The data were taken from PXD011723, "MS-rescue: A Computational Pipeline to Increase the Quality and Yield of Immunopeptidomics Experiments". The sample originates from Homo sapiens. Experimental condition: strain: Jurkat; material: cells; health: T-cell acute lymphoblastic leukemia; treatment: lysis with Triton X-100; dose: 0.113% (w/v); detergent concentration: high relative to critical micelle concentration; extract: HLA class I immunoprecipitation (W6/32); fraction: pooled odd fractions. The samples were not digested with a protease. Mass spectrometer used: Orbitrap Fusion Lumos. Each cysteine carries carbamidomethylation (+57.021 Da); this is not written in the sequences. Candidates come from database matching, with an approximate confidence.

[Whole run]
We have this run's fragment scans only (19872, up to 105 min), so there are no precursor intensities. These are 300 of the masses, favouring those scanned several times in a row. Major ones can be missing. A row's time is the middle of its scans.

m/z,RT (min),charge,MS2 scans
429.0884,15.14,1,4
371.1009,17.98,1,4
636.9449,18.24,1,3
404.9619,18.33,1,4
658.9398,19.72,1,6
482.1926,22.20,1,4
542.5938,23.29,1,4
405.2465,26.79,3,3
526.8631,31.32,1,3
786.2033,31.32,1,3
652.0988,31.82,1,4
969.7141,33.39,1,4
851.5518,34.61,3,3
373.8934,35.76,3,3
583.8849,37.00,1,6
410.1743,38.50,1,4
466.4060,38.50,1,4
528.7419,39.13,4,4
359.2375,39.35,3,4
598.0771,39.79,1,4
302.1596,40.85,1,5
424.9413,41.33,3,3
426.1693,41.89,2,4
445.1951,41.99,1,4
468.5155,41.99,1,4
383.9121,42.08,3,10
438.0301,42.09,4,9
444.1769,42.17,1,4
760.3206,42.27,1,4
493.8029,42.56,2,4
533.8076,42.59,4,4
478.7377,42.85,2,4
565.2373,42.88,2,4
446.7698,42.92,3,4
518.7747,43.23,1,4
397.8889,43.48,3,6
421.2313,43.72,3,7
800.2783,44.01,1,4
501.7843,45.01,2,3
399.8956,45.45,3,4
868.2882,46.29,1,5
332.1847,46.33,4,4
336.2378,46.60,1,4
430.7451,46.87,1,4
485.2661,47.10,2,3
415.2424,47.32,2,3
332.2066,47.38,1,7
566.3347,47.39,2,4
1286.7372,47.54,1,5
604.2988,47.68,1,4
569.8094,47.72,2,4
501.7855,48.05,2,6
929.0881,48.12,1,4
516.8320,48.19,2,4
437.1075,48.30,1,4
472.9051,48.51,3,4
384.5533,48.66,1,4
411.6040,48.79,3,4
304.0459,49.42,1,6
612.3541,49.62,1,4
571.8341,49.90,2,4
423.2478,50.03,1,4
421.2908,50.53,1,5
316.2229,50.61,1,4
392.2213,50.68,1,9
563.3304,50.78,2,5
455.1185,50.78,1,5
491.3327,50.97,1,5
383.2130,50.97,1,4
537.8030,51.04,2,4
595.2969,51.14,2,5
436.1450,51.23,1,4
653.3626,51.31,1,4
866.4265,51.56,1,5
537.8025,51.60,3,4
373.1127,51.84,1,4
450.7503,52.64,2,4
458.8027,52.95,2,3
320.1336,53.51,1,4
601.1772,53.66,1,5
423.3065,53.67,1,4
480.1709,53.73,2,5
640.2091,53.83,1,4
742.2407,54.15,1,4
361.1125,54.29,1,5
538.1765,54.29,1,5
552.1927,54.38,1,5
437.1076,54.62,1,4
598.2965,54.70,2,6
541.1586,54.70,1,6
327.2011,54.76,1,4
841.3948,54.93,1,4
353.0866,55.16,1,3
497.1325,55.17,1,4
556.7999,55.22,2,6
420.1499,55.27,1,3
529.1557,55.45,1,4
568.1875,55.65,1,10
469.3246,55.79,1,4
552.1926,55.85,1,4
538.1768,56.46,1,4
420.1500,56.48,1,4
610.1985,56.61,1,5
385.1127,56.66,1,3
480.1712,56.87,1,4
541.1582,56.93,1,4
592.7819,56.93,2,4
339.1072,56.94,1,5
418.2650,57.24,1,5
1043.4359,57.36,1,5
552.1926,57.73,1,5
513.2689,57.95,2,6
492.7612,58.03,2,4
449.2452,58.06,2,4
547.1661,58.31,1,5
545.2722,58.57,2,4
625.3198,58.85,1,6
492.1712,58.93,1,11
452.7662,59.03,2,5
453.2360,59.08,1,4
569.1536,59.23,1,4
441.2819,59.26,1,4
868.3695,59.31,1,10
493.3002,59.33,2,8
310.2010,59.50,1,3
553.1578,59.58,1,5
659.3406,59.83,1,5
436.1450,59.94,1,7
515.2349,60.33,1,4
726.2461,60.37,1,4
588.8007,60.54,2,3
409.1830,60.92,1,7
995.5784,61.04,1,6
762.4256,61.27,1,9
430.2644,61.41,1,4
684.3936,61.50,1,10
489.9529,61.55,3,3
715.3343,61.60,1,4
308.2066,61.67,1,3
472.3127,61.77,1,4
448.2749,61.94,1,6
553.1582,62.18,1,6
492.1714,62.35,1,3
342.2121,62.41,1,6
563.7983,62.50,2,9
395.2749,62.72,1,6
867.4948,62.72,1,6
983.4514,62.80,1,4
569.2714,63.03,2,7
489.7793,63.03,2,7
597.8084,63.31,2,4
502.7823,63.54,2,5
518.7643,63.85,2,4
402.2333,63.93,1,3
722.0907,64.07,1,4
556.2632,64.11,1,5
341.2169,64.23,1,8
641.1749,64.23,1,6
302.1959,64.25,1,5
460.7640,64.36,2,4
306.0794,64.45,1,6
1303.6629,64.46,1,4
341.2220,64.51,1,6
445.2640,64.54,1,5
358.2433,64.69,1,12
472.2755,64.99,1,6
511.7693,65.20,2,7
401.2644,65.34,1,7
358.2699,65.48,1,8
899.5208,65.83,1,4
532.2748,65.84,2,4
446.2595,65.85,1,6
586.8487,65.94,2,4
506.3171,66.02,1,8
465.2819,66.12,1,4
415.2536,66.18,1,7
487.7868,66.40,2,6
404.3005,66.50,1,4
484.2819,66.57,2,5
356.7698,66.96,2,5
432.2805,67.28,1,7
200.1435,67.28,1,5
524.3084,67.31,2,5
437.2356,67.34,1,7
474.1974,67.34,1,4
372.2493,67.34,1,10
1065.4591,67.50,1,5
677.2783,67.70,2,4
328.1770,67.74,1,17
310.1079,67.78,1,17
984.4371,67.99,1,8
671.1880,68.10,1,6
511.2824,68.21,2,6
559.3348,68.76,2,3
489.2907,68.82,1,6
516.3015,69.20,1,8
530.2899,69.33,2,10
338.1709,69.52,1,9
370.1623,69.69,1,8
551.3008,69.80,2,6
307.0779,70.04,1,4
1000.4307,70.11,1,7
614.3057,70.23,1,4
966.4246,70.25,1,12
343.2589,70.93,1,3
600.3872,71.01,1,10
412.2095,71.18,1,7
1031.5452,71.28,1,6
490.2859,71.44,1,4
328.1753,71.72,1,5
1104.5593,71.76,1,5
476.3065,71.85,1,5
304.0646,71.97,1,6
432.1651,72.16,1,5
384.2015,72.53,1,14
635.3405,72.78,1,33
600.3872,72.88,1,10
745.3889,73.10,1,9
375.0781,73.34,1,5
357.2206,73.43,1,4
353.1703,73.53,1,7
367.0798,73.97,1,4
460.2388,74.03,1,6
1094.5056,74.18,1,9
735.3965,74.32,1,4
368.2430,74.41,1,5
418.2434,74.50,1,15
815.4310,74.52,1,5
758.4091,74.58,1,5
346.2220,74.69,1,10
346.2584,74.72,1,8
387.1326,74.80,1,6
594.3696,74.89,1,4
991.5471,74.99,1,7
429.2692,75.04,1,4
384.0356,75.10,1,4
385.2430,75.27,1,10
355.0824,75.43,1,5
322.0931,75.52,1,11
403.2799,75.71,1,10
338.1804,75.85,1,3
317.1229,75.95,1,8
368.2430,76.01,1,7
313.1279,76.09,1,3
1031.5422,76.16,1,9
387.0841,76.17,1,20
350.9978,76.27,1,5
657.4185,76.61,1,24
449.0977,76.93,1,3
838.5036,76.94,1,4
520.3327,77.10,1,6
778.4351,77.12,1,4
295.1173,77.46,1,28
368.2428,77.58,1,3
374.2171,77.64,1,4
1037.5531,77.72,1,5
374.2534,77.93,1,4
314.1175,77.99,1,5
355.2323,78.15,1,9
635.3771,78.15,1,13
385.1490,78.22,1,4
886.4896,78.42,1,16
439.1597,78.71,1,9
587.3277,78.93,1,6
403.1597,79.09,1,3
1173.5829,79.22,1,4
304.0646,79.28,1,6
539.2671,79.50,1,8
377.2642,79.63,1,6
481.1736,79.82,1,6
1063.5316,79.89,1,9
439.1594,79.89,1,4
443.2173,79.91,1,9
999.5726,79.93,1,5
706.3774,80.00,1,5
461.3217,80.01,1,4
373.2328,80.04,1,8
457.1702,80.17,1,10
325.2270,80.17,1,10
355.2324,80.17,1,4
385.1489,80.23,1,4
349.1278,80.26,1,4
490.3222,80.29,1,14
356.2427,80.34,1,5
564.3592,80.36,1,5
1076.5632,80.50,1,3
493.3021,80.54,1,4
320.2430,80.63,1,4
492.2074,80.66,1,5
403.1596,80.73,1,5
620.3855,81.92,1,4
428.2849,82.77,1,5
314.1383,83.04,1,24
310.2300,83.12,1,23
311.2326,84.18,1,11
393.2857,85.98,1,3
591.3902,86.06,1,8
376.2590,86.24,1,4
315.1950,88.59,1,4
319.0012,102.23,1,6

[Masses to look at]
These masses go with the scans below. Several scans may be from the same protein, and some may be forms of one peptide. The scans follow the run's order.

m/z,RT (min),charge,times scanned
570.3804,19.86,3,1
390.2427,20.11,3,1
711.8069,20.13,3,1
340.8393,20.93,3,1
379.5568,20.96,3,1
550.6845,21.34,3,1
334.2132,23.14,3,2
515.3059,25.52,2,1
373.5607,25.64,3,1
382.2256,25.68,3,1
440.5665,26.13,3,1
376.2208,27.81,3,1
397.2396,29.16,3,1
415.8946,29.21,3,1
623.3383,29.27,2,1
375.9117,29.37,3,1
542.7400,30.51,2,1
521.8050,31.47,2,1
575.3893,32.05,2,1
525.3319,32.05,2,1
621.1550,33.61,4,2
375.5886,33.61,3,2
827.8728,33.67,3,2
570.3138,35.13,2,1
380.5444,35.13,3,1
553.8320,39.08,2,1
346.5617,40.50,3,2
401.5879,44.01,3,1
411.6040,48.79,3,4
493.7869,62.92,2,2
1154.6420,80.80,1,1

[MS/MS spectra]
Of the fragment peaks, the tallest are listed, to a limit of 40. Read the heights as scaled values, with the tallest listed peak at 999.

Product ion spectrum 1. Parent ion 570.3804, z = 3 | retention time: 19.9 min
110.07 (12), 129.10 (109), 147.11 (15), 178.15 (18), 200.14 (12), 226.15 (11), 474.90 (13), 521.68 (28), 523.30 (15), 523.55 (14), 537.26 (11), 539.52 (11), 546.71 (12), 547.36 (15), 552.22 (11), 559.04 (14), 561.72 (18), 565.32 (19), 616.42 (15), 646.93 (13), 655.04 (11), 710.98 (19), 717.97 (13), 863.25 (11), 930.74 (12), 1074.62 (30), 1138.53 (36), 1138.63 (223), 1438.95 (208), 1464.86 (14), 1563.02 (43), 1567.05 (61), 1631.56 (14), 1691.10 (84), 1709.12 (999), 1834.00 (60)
Assigned peaks:
147.11 y1 +K
616.42 y6
1438.95 y14
200.14 b2 +KA
547.36 b11^2
646.93 b13^2 +KA
717.97 b15^2 +AA
1563.02 b16 +K
129.10 y1-H2O
1709.12 p
Top hit: KAAKPKAAKAKKAAAKK
Assignment confidence: moderate
Other contenders: AAKPKAAKAKKAAAKKK (very weak)
Different peptides fit this precursor.

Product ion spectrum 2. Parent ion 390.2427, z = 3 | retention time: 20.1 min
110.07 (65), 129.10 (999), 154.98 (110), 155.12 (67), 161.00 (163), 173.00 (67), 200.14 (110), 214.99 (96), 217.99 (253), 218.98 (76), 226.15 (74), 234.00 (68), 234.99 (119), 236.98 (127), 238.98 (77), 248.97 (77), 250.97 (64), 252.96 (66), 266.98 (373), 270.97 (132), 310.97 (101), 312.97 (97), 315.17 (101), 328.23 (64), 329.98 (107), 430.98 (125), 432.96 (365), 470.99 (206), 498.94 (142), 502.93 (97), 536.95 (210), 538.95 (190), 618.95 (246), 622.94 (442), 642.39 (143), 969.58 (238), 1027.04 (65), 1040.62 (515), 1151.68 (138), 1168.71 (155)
Assigned peaks:
315.17 y4
642.39 y7 +AKK
969.58 y11
1040.62 y12 +A
200.14 b2 +KA
1168.71 p
Top hit: KAGAAKAKKPAGA
Assignment confidence: strong
Other contenders: none found

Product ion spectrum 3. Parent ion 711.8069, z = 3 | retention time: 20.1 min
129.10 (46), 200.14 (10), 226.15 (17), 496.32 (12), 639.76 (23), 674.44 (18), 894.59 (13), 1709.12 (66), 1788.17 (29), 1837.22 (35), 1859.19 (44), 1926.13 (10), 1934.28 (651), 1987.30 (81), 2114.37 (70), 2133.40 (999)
Assigned peaks:
1709.12 y17
1837.22 y18 +K
1934.28 y19 +P
200.14 b2 +AK
496.32 b5 +PKA
1859.19 b19
1987.30 b20 +K
129.10 y1-H2O
2133.40 p
226.15 internal KP
Top hit: AKPKAAKPKAAKAKKAAAKKK
Assignment confidence: strong
Other contenders: none found

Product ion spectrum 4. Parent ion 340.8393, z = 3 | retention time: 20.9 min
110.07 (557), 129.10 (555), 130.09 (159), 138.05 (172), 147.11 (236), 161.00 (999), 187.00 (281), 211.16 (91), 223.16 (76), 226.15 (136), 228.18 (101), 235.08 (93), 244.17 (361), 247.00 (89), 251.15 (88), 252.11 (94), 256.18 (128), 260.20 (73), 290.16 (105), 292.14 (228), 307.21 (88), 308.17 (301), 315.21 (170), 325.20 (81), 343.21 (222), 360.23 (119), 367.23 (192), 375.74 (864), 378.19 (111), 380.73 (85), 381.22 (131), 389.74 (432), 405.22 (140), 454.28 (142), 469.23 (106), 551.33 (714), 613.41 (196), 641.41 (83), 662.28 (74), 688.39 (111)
Assigned peaks:
147.11 y1 +K
260.20 y2 +L
454.28 y4 +GH
551.33 y5 +P
688.39 y6 +H
129.10 y1-H2O
130.09 y1-NH3
292.14 internal HPG
308.17 internal GHL
405.22 internal PGHL
110.07 imm H
Top hit: AM(ox)NHPGHLK
Assignment confidence: very strong
Other contenders: none found

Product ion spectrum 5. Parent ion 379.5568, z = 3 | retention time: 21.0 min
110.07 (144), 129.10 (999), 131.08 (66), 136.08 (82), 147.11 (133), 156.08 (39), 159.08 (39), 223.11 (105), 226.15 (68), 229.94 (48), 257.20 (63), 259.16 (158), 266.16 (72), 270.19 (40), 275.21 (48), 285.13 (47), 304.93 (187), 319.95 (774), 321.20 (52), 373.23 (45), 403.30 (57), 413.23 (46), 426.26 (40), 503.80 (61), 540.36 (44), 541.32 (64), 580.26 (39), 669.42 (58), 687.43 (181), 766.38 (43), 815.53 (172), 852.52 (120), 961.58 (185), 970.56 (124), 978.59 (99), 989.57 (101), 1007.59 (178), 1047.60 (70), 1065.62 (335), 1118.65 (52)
Assigned peaks:
147.11 y1 +K
275.21 y2 +K
403.30 y3 +K
540.36 y4 +H
687.43 y5 +F
815.53 y6 +K
978.59 y7 +Y
1065.62 y8 +S
159.08 b2 +AS
129.10 y1-H2O
257.20 y2-H2O
1047.60 y8-H2O
131.08 a2
413.23 internal KFH
541.32 internal KFHK
110.07 imm H
136.08 imm Y
Top hit: ASYKFHKKK
Assignment confidence: very strong
Other contenders: none found

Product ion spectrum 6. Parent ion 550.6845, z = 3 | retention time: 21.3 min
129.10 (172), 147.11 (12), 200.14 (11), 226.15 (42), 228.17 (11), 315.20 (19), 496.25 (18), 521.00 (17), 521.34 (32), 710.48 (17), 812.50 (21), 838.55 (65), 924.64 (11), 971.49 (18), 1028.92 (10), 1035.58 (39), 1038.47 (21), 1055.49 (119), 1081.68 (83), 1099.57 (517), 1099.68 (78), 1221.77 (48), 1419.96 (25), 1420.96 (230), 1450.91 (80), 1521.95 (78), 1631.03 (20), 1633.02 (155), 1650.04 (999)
Assigned peaks:
315.20 y3 +PKA
838.55 y8
1221.77 y12
1450.91 y14 +TK
1521.95 y15 +A
200.14 b2 +KA
812.50 b8
1650.04 p
Top hit: KATKSPAKPKAVKPKA
Assignment confidence: strong
Other contenders: none found

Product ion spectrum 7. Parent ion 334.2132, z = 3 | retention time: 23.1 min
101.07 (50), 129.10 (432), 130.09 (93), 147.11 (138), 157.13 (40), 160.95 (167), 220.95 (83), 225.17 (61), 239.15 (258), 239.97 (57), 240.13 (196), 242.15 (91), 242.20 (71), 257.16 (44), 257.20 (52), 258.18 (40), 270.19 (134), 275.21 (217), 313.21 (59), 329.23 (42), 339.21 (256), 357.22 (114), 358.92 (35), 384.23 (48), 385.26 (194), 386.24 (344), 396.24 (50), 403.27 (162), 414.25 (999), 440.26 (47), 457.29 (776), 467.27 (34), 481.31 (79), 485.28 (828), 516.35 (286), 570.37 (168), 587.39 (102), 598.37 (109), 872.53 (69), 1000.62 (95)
Assigned peaks:
147.11 y1 +K
275.21 y2 +K
403.27 y3 +Q
516.35 y4 +L
587.39 y5 +A
270.19 b2 +RL
357.22 b3 +S
414.25 b4 +G
485.28 b5 +A
598.37 b6 +L
129.10 y1-H2O
130.09 y1-NH3
257.20 y2-H2O
258.18 y2-NH3
385.26 y3-H2O
386.24 y3-NH3
339.21 b3-H2O
396.24 b4-H2O
467.27 b5-H2O
242.20 a2
329.23 a3
457.29 a5
570.37 a6
1000.62 p
242.15 internal LQ
257.16 internal QK
101.07 imm Q
Top hit: RLSGALQKK
Assignment confidence: very strong
Other contenders: none found

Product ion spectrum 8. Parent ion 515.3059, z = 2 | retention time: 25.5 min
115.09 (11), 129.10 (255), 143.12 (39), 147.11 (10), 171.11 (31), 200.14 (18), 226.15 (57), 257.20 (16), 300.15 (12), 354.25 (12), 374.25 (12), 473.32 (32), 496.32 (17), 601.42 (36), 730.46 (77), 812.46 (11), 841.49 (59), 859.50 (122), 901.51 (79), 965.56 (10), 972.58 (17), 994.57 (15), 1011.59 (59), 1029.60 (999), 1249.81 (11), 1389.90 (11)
Assigned peaks:
147.11 y1 +K
374.25 y3 +RA
473.32 y4 +V
601.42 y5 +K
730.46 y6 +E
859.50 y7 +E
972.58 y8 +L
171.11 b2 +GL
300.15 b3 +E
812.46 b7
129.10 y1-H2O
200.14 y2-H2O
841.49 y7-H2O
143.12 a2
1029.60 p
Top hit: GLEEKVRAK
Assignment confidence: very strong
Other contenders: none found

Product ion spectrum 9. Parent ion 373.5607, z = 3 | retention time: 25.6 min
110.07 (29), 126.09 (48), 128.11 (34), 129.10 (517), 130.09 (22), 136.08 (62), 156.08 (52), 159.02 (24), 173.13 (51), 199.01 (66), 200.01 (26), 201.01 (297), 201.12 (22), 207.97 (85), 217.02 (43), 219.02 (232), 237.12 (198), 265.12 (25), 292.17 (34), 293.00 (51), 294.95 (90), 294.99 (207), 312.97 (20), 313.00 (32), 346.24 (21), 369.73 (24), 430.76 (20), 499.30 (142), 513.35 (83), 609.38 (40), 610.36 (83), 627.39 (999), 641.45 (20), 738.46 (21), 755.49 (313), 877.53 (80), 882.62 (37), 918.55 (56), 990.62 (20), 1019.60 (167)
Assigned peaks:
627.39 y5
755.49 y6 +K
918.55 y7 +Y
1019.60 y8 +T
201.12 b2 +VT
129.10 y1-H2O
130.09 y1-NH3
610.36 y5-NH3
738.46 y6-NH3
369.73 y6-NH3^2
173.13 a2
237.12 internal TY-CO
265.12 internal TY
292.17 internal YK
136.08 imm Y
Top hit: VTYKPLRNK
Assignment confidence: very strong
Other contenders: none found

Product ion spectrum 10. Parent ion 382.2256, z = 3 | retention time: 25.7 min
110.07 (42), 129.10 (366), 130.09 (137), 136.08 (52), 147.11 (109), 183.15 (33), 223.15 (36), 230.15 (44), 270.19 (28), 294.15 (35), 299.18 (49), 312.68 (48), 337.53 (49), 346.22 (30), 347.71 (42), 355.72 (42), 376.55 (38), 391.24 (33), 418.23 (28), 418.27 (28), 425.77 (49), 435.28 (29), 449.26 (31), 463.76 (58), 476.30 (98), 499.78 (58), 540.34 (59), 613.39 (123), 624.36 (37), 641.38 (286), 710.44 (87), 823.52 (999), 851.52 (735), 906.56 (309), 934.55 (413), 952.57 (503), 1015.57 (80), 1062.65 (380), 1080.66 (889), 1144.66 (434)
Assigned peaks:
147.11 y1 +K
294.15 y2 +M(ox)
270.19 b2 +RL
540.34 b4 +NR
641.38 b5 +T
851.52 b7 +PL
499.78 b8^2 +M(ox)
129.10 y1-H2O
130.09 y1-NH3
230.15 y2-CH4SO
624.36 b5-NH3
312.68 b5-NH3^2
934.55 b8-CH4SO
613.39 a5
823.52 a7
376.55 p-NH3^3
1144.66 p
Top hit: RLNRTPLM(ox)K
Assignment confidence: very strong
Other contenders: none found

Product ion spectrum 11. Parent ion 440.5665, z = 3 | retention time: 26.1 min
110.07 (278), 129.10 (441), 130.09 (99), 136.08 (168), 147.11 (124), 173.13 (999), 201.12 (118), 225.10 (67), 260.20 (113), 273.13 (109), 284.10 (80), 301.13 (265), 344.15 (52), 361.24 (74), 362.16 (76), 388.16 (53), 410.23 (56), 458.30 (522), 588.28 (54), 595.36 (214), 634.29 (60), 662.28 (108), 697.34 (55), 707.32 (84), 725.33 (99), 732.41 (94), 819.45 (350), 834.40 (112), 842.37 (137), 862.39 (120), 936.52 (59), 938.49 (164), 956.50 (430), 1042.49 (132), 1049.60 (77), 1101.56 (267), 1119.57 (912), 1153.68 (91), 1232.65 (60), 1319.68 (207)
Assigned peaks:
147.11 y1 +K
260.20 y2 +L
361.24 y3 +T
458.30 y4 +P
595.36 y5 +H
732.41 y6 +H
819.45 y7 +S
410.23 y7^2
956.50 y8 +H
1119.57 y9 +Y
1232.65 y10 +I
201.12 b2 +SI
588.28 b5 +YHS
725.33 b6 +H
862.39 b7 +H
129.10 y1-H2O
130.09 y1-NH3
938.49 y8-H2O
1101.56 y9-H2O
707.32 b6-H2O
1042.49 b9-H2O
173.13 a2
697.34 a6
834.40 a7
1319.68 p
225.10 internal HS
273.13 internal YH-CO
301.13 internal YH
344.15 internal HSH-H2O
362.16 internal HSH
388.16 internal YHS
110.07 imm H
136.08 imm Y
Top hit: SIYHSHHPTLK
Assignment confidence: very strong
Other contenders: none found

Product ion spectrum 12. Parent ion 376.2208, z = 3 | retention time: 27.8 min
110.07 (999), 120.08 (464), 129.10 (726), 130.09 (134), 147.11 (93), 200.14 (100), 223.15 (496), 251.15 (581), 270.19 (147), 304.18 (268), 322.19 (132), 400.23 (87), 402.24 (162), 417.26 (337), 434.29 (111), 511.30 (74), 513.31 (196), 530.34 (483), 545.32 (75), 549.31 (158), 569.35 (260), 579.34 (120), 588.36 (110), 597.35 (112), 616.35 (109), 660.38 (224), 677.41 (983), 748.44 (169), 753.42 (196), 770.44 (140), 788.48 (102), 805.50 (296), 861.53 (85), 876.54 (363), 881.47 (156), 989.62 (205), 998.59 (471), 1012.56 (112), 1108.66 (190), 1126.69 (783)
Assigned peaks:
147.11 y1 +K
511.30 y4 +HQV
270.19 b2 +RL
417.26 b3 +F
545.32 b4 +Q
616.35 b5 +A
753.42 b6 +H
881.47 b7 +Q
129.10 y1-H2O
130.09 y1-NH3
400.23 b3-NH3
588.36 a5
110.07 imm H
120.08 imm F
Top hit: RLFQAHQVK
Assignment confidence: very strong
Other contenders: none found
Likely co-fragmented peptide: HLAKFLRNK (3+, m/z 376.23): b2 251.15, b3 322.19, y4 530.34, b5 597.35, y5 677.41, y6 805.50, y7 876.54, y8 989.62

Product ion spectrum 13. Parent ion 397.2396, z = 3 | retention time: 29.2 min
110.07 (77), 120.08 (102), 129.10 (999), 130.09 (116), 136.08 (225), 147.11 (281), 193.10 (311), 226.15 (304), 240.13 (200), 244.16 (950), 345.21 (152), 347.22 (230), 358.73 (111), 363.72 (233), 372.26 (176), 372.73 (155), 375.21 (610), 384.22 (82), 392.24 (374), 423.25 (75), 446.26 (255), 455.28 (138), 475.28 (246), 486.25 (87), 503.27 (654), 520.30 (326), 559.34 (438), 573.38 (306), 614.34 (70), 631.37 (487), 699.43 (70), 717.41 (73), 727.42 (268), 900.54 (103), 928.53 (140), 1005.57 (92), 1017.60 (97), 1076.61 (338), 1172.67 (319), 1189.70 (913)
Assigned peaks:
147.11 y1 +K
244.16 y2 +P
345.21 y3 +T
446.26 y4 +T
559.34 y5 +L
375.21 b3 +RAF
503.27 b4 +Q
631.37 b5 +K
372.73 b6^2 +L
423.25 b7^2 +T
129.10 y1-H2O
130.09 y1-NH3
226.15 y2-H2O
486.25 b4-NH3
614.34 b5-NH3
727.42 b6-NH3
363.72 b6-H2O^2
928.53 b8-H2O
347.22 a3
475.28 a4
1189.70 p
120.08 imm F
Top hit: RAFQKLTTPK
Assignment confidence: very strong
Other contenders: none found

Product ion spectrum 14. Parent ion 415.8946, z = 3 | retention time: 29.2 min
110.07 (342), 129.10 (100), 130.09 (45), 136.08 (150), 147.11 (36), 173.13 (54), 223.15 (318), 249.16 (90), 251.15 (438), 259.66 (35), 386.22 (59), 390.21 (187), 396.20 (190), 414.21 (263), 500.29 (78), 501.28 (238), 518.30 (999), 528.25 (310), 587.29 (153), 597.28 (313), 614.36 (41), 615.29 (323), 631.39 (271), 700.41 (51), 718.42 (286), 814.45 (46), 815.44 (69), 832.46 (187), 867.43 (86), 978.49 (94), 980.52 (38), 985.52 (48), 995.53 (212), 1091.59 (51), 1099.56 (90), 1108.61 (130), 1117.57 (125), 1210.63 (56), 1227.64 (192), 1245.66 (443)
Assigned peaks:
147.11 y1 +K
518.30 y4 +TRN
259.66 y4^2
631.39 y5 +L
718.42 y6 +S
832.46 y7 +N
995.53 y8 +Y
1108.61 y9 +L
251.15 b2 +HL
414.21 b3 +Y
528.25 b4 +N
615.29 b5 +S
985.52 b8 +LTR
1099.56 b9 +N
129.10 y1-H2O
130.09 y1-NH3
500.29 y4-H2O
501.28 y4-NH3
614.36 y5-NH3
700.41 y6-H2O
814.45 y7-H2O
815.44 y7-NH3
978.49 y8-NH3
1091.59 y9-NH3
396.20 b3-H2O
597.28 b5-H2O
223.15 a2
386.22 a3
587.29 a5
1245.66 p
110.07 imm H
136.08 imm Y
Top hit: HLYNSLTRNK
Assignment confidence: very strong
Other contenders: none found

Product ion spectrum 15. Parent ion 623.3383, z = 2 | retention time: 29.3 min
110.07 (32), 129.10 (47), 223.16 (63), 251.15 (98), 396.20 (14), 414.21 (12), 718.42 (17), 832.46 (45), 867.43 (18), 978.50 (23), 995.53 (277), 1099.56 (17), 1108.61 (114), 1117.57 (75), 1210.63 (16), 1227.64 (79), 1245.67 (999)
The same neutral mass as scan 14, at another charge and at about the same time. Shared peaks include scan 14's b2, b3, b9, y6, y7, y8 and y9.
Assigned peaks:
718.42 y6
832.46 y7 +N
995.53 y8 +Y
1108.61 y9 +L
251.15 b2 +HL
414.21 b3 +Y
1099.56 b9
129.10 y1-H2O
978.50 y8-NH3
396.20 b3-H2O
223.16 a2
1245.67 p
110.07 imm H
Top hit: HLYNSLTRNK
Assignment confidence: very strong
Other contenders: none found

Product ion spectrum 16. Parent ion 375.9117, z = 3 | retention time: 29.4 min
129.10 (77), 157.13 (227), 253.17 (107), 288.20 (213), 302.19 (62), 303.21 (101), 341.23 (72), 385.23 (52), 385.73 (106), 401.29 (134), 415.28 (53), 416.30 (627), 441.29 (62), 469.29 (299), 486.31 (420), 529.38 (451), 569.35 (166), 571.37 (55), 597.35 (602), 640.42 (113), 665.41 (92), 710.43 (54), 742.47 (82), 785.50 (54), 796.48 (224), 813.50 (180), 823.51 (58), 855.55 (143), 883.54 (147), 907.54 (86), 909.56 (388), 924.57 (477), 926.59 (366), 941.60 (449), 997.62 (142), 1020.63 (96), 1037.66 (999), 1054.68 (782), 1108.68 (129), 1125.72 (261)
Assigned peaks:
303.21 y2 +RK
416.30 y3 +I
529.38 y4 +I
785.50 y7 +AGQ
941.60 y8 +R
1054.68 y9 +L
341.23 b3 +ALR
469.29 b5 +AG
597.35 b6 +Q
710.43 b7 +I
823.51 b8 +I
129.10 y1-H2O
640.42 y5-NH3
924.57 y8-NH3
1037.66 y9-NH3
157.13 a2
441.29 a5
569.35 a6
1125.72 p
Top hit: ALRAGQIIRK
Assignment confidence: very strong
Other contenders: none found

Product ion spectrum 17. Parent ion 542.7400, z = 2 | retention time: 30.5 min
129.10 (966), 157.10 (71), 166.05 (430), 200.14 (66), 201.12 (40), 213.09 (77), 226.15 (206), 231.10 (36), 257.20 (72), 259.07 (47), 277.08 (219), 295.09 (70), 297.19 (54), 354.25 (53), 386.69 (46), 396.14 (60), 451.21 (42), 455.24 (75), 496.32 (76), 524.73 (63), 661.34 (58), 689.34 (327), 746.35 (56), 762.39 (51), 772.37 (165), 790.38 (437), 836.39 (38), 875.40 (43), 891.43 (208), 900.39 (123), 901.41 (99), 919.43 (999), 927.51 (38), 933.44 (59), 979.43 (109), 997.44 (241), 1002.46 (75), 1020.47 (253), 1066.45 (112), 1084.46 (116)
Assigned peaks:
166.05 y1 +M(ox)
295.09 y2 +E
396.14 y3 +T
900.39 y7
997.44 y8 +P
455.24 b4
689.34 b6 +SF
790.38 b7 +T
919.43 b8 +E
231.10 y2-CH4SO
277.08 y2-H2O
836.39 y7-CH4SO
933.44 y8-CH4SO
979.43 y8-H2O
772.37 b7-H2O
386.69 b7-H2O^2
901.41 b8-H2O
451.21 b8-H2O^2
157.10 a2
661.34 a6
762.39 a7
891.43 a8
Top hit: SPNRSFTEM(ox)
Assignment confidence: very strong
Other contenders: none found

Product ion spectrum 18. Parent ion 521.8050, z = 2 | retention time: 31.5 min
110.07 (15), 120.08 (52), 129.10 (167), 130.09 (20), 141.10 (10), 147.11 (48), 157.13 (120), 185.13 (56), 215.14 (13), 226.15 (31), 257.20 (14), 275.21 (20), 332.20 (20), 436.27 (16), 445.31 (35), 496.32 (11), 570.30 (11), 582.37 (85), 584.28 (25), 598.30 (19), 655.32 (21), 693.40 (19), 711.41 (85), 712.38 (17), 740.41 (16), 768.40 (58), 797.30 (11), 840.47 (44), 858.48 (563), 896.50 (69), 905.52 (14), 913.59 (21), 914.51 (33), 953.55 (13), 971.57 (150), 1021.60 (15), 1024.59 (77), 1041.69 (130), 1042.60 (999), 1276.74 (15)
Assigned peaks:
147.11 y1 +K
275.21 y2 +K
445.31 y4 +GL
582.37 y5 +H
711.41 y6 +E
858.48 y7 +F
971.57 y8 +L
185.13 b2 +AL
332.20 b3 +F
598.30 b5 +EH
655.32 b6 +G
768.40 b7 +L
896.50 b8 +K
129.10 y1-H2O
130.09 y1-NH3
257.20 y2-H2O
693.40 y6-H2O
840.47 y7-H2O
953.55 y8-H2O
157.13 a2
570.30 a5
740.41 a7
1042.60 p
436.27 internal HGLK
110.07 imm H
120.08 imm F
Top hit: ALFEHGLKK
Assignment confidence: very strong
Other contenders: none found

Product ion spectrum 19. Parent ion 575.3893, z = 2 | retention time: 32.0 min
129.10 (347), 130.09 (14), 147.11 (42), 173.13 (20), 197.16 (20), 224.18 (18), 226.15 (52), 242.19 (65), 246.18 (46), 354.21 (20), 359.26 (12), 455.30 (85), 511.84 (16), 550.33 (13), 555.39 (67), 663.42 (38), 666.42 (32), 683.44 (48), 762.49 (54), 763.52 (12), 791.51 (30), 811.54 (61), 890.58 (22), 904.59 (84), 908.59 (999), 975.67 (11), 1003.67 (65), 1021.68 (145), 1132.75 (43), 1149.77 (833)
Assigned peaks:
147.11 y1 +K
246.18 y2 +V
359.26 y3 +I
555.39 y5 +PV
683.44 y6 +Q
811.54 y7 +K
908.59 y8 +P
1021.68 y9 +L
242.19 b2 +KL
791.51 b7
904.59 b8 +I
1003.67 b9 +V
129.10 y1-H2O
130.09 y1-NH3
666.42 y6-NH3
224.18 b2-H2O
763.52 a7
975.67 a9
1149.77 p
226.15 internal PK
354.21 internal PKQ
550.33 internal PKQPV
663.42 internal PKQPVI
Top hit: KLPKQPVIVK
Assignment confidence: very strong
Other contenders: none found

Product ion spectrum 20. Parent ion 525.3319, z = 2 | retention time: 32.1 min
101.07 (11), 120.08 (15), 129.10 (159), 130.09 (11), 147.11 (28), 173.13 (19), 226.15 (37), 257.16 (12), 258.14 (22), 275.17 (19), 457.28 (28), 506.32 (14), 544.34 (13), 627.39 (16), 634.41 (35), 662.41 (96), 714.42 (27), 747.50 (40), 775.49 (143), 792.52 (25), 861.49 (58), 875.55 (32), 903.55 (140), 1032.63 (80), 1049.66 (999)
Assigned peaks:
147.11 y1 +K
275.17 y2 +Q
544.34 y5 +GVL
506.32 b4
662.41 b6 +GV
775.49 b7 +L
903.55 b8 +Q
129.10 y1-H2O
130.09 y1-NH3
257.16 y2-H2O
258.14 y2-NH3
634.41 a6
747.50 a7
875.55 a8
1049.66 p
101.07 imm Q
Top hit: RLHVGVLQK
Assignment confidence: very strong
Other contenders: none found

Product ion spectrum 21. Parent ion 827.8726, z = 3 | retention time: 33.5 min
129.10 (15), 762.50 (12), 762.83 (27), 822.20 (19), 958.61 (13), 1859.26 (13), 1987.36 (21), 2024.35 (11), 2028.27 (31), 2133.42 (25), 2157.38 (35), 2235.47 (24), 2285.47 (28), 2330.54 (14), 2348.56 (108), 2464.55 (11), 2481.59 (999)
Assigned peaks:
958.61 y17^2
2157.38 y19 +KL
2285.47 y20 +K
762.50 y20^3
1859.26 b17
1987.36 b18 +K
2235.47 b20 +FT
2348.56 b21 +L
2330.54 b21-H2O
2481.59 p
762.83 y20^3 isotope
Top hit: PVKKLVVKGGKKKKQVLKFTLD
Assignment confidence: strong
Other contenders: none found

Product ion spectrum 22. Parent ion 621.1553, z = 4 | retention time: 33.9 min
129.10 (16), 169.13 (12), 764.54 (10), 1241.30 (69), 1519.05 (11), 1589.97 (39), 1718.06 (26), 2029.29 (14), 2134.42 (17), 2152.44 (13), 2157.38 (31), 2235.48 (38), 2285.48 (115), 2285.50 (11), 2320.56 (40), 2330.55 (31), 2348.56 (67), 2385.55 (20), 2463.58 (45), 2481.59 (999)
Same neutral mass as scan 21, in a different charge state and at about the same time. The peaks in common include that scan's b20, b21, y19 and y20.
Assigned peaks:
1589.97 y14
1718.06 y15 +K
2029.29 y18 +LVV
2157.38 y19 +K
2285.48 y20 +K
764.54 b7
1519.05 b14
2134.42 b19
2235.48 b20 +T
2348.56 b21 +L
2330.55 b21-H2O
169.13 a2
2320.56 a21
1241.30 p^2
2481.59 p
Top hit: PVKKLVVKGGKKKKQVLKFTLD
Assignment confidence: strong
Other contenders: none found

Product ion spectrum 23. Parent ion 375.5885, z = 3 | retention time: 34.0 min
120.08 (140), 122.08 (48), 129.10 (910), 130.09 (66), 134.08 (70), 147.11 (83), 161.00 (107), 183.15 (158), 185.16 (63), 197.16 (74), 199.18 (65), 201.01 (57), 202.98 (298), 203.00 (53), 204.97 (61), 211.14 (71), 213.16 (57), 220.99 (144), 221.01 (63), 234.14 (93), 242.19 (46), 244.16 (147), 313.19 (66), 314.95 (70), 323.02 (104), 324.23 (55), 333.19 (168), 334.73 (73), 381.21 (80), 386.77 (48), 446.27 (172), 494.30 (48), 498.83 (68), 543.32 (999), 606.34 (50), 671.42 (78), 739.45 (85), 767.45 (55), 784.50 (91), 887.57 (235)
Assigned peaks:
333.19 y3 +TGR
446.27 y4 +L
543.32 y5 +P
671.42 y6 +K
784.50 y7 +L
498.83 y9^2 +VL
211.14 b2-NH3
324.23 b3-NH3
Top hit: KVLLKPLTGR
Assignment confidence: very strong
Other contenders: none found

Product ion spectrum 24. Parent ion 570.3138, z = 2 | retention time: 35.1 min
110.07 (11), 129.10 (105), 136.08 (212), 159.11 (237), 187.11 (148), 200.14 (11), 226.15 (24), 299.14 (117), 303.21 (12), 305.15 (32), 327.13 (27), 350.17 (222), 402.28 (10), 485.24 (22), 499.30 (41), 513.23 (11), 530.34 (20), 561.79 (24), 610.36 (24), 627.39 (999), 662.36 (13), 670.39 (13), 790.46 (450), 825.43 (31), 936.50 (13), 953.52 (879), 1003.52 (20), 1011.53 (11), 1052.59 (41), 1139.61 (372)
Assigned peaks:
303.21 y2 +RK
402.28 y3 +V
530.34 y4 +Q
627.39 y5 +P
790.46 y6 +Y
953.52 y7 +Y
1052.59 y8 +V
187.11 b2 +SV
350.17 b3 +Y
513.23 b4 +Y
129.10 y1-H2O
610.36 y5-NH3
936.50 y7-NH3
159.11 a2
485.24 a4
1139.61 p
299.14 internal YY-CO
327.13 internal YY
136.08 imm Y
Top hit: SVYYPQVRK
Assignment confidence: very strong
Other contenders: none found

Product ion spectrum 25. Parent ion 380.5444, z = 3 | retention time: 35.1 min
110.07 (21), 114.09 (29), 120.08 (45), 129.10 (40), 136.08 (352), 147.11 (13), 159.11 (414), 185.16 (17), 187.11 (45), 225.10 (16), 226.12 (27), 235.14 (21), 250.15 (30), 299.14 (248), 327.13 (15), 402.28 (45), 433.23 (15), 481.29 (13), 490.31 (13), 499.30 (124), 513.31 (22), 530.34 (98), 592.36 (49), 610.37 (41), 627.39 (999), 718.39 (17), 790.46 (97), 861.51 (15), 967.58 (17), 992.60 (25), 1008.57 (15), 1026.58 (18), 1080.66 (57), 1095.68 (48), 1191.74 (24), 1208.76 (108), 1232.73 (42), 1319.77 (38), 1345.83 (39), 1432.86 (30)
Same neutral mass as scan 24, at another charge and at about the same time. Shared peaks include scan 24's b2, y3, y4, y5 and y6.
Assigned peaks:
147.11 y1 +K
402.28 y3 +VR
530.34 y4 +Q
627.39 y5 +P
790.46 y6 +Y
187.11 b2 +SV
129.10 y1-H2O
513.31 y4-NH3
610.37 y5-NH3
159.11 a2
226.12 internal PQ
299.14 internal YY-CO
327.13 internal YY
481.29 internal PQVR
136.08 imm Y
Top hit: SVYYPQVRK
Assignment confidence: very strong
Other contenders: none found

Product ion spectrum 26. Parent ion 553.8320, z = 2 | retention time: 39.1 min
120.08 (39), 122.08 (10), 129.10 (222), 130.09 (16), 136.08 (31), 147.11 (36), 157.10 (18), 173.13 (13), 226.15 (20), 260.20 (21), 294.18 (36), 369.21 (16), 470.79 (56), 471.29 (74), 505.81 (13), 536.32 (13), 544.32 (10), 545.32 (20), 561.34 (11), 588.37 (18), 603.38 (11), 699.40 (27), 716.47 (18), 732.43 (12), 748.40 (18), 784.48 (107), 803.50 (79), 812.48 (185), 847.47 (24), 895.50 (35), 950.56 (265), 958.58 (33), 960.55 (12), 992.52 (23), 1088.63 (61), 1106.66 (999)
Assigned peaks:
147.11 y1 +K
260.20 y2 +L
588.37 y5 +QTV
716.47 y6 +K
803.50 y7 +S
950.56 y8 +F
157.10 b2 +GV
748.40 b7
847.47 b8 +V
960.55 b9 +L
130.09 y1-NH3
129.10 a2
545.32 p-NH3^2
1106.66 p
120.08 imm F
Top hit: GVFSKQTVLK
Assignment confidence: very strong
Other contenders: none found

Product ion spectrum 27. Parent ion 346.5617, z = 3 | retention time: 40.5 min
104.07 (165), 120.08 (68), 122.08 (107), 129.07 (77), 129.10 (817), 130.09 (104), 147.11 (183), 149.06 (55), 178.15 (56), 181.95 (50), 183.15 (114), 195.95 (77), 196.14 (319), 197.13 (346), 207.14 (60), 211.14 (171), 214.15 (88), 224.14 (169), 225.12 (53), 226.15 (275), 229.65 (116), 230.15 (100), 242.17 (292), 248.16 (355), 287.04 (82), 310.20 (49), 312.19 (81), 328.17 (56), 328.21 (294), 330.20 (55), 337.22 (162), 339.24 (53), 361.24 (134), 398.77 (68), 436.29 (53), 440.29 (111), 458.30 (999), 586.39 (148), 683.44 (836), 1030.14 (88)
Assigned peaks:
147.11 y1 +K
248.16 y2 +T
361.24 y3 +L
458.30 y4 +P
229.65 y4^2
586.39 y5 +K
683.44 y6 +P
398.77 y7^2 +L
129.10 y1-H2O
130.09 y1-NH3
230.15 y2-H2O
440.29 y4-H2O
224.14 b2-H2O
225.12 b2-NH3
337.22 b3-H2O
214.15 a2
183.15 internal LP-CO
211.14 internal LP
226.15 internal PK
312.19 internal PLT
339.24 internal LPK
436.29 internal LPKP
Top hit: QILPKPLTK
Assignment confidence: very strong
Other contenders: none found

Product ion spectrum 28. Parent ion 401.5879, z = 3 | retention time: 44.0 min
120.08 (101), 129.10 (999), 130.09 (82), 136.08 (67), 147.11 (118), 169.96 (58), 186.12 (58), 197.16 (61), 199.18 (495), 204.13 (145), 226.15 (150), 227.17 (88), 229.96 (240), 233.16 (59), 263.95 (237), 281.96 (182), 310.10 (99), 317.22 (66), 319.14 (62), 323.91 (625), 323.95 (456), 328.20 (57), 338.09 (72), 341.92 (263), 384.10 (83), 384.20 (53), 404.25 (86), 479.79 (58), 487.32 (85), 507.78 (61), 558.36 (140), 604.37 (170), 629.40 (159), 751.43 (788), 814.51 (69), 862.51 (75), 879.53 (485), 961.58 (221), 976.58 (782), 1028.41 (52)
Assigned peaks:
147.11 y1 +K
404.25 y3 +KE
604.37 y5 +SL
751.43 y6 +F
879.53 y7 +K
976.58 y8 +P
227.17 b2 +LL
129.10 y1-H2O
130.09 y1-NH3
862.51 y7-NH3
479.79 y8-H2O^2
199.18 a2
226.15 internal PK
120.08 imm F
Top hit: LLPKFSLKEK
Assignment confidence: very strong
Other contenders: none found

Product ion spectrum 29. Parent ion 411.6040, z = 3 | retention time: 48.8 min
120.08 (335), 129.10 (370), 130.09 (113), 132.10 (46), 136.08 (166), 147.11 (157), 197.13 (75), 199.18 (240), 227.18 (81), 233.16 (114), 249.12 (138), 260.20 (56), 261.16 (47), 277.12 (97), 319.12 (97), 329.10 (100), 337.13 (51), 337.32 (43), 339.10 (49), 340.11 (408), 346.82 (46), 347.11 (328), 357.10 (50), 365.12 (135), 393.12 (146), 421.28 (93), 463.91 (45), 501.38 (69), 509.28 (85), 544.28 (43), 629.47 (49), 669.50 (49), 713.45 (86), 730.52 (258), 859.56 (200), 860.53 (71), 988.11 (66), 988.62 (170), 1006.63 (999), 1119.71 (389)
Assigned peaks:
147.11 y1 +K
260.20 y2 +L
501.38 y4 +KL
629.47 y5 +K
730.52 y6 +T
859.56 y7 +E
1006.63 y8 +F
1119.71 y9 +L
227.18 b2 +LL
860.53 b7
129.10 y1-H2O
130.09 y1-NH3
421.28 y7-H2O^2
988.62 y8-H2O
199.18 a2
233.16 internal LF-CO
249.12 internal FE-CO
261.16 internal LF
277.12 internal FE
120.08 imm F
Top hit: LLFETKKLLK
Assignment confidence: very strong
Other contenders: none found

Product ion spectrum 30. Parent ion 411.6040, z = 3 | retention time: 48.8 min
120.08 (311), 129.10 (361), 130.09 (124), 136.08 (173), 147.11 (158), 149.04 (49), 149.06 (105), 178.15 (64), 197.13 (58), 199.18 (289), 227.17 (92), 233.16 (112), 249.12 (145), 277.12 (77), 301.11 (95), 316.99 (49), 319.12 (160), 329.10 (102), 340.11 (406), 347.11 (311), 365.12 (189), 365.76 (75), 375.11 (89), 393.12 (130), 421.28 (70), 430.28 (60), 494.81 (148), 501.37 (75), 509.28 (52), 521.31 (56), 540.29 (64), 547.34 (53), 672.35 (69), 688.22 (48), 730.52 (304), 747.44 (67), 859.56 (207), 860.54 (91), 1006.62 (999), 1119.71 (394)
The same precursor as scan 29 and at about the same time. The peaks in common include scan 29's b2, y1, y4, y6, y7, y8 and y9.
Assigned peaks:
147.11 y1 +K
501.37 y4 +KLL
730.52 y6 +TK
365.76 y6^2
859.56 y7 +E
430.28 y7^2
1006.62 y8 +F
1119.71 y9 +L
227.17 b2 +LL
129.10 y1-H2O
130.09 y1-NH3
421.28 y7-H2O^2
494.81 y8-H2O^2
199.18 a2
249.12 internal FE-CO
277.12 internal FE
120.08 imm F
Top hit: LLFETKKLLK
Assignment confidence: very strong
Other contenders: none found

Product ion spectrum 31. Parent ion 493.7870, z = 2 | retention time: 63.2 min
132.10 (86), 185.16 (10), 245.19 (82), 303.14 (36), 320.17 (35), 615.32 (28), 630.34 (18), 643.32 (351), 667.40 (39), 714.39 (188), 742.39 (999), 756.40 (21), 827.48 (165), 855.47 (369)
Assigned peaks:
132.10 y1 +L
245.19 y2 +I
667.40 y6
320.17 b2 +YR
643.32 b5 +PPE
742.39 b6 +V
855.47 b7 +I
303.14 b2-NH3
615.32 a5
714.39 a6
827.48 a7
Top hit: YRPPEVIL
Assignment confidence: strong
Other contenders: none found

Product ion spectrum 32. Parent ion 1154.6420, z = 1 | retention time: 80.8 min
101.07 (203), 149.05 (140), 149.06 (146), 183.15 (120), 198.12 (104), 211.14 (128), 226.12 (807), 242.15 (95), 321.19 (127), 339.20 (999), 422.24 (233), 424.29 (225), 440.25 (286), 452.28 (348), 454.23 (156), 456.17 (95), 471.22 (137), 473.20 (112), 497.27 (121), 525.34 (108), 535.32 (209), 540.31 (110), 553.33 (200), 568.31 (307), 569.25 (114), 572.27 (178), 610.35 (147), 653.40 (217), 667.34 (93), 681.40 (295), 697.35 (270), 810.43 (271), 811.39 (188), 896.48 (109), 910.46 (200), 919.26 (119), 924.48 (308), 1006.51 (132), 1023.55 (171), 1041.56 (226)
Assigned peaks:
1041.56 y10
211.14 b2 +LP
339.20 b3 +Q
452.28 b4 +L
553.33 b5 +T
610.35 b6 +G
681.40 b7 +A
810.43 b8 +E
924.48 b9 +N
1023.55 b10 +V
535.32 b5-H2O
1006.51 b10-NH3
183.15 a2
424.29 a4
525.34 a5
653.40 a7
896.48 a9
198.12 internal PQ-CO
226.12 internal PQ
242.15 internal QL
440.25 internal PQLT
497.27 internal PQLTG
568.31 internal PQLTGA
101.07 imm Q
Top hit: LPQLTGAENVL
Assignment confidence: very strong
Other contenders: none found

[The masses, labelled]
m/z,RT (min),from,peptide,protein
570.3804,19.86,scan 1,KAAKPKAAKAKKAAAKK (uncertain),"H1-5, if the peptide is right"
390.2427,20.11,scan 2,KAGAAKAKKPAGA,H1-5 (or a close relative)
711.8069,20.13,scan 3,AKPKAAKPKAAKAKKAAAKKK,H1-5
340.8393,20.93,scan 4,AM(ox)NHPGHLK,DHFR
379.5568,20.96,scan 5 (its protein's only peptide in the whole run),ASYKFHKKK,METTL5 (rests on one peptide)
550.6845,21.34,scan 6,KATKSPAKPKAVKPKA,H1-5
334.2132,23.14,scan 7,RLSGALQKK,SGSM3
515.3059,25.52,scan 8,GLEEKVRAK,NASP
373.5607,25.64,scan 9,VTYKPLRNK,CIAO3
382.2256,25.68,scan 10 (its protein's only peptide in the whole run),RLNRTPLM(ox)K,ANKRD18A (or a close relative) (rests on one peptide)
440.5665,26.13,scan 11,SIYHSHHPTLK,OPA1
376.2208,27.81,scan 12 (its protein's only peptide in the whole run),RLFQAHQVK,MRNIP (rests on one peptide)
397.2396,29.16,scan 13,RAFQKLTTPK,UTP14A (or a close relative)
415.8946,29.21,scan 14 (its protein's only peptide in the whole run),HLYNSLTRNK,CARS1 (rests on one peptide)
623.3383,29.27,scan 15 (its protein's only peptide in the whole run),HLYNSLTRNK,CARS1 (rests on one peptide)
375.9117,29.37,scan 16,ALRAGQIIRK,IMPA2
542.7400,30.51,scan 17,SPNRSFTEM(ox),PLAA
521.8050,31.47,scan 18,ALFEHGLKK,SGSM3
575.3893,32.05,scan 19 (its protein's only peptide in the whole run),KLPKQPVIVK,RPL27A (rests on one peptide)
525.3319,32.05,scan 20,RLHVGVLQK,RAD54L
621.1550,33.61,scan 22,PVKKLVVKGGKKKKQVLKFTLD,RPL22
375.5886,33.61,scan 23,KVLLKPLTGR,RPUSD1
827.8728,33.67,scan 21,PVKKLVVKGGKKKKQVLKFTLD,RPL22
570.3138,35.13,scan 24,SVYYPQVRK,FRYL
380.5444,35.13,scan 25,SVYYPQVRK,FRYL
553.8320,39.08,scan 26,GVFSKQTVLK,KANSL1
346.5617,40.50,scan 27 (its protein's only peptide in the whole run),QILPKPLTK,ASXL2 (rests on one peptide)
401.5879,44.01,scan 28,LLPKFSLKEK,NCAPD3
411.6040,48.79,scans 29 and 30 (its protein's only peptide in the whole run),LLFETKKLLK,DCAKD (rests on one peptide)
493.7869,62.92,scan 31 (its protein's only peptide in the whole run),YRPPEVIL,CLK3 (rests on one peptide)
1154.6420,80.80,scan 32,LPQLTGAENVL,NCKAP1L

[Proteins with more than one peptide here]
- Scans 2, 3 and 6: 3 peptides of Histone H1.5 (H1-5, P16401). These scans cover residues 125-137, 185-200 and 206-226 of its 226 residues. 1 of the peptides could also come from a close relative. Scan 1 may belong here too.
- Scans 7 and 18: 2 peptides of Small G protein signaling modulator 3 (SGSM3, Q96HU1). These scans cover residues 126-134 and 570-578 of its 749 residues.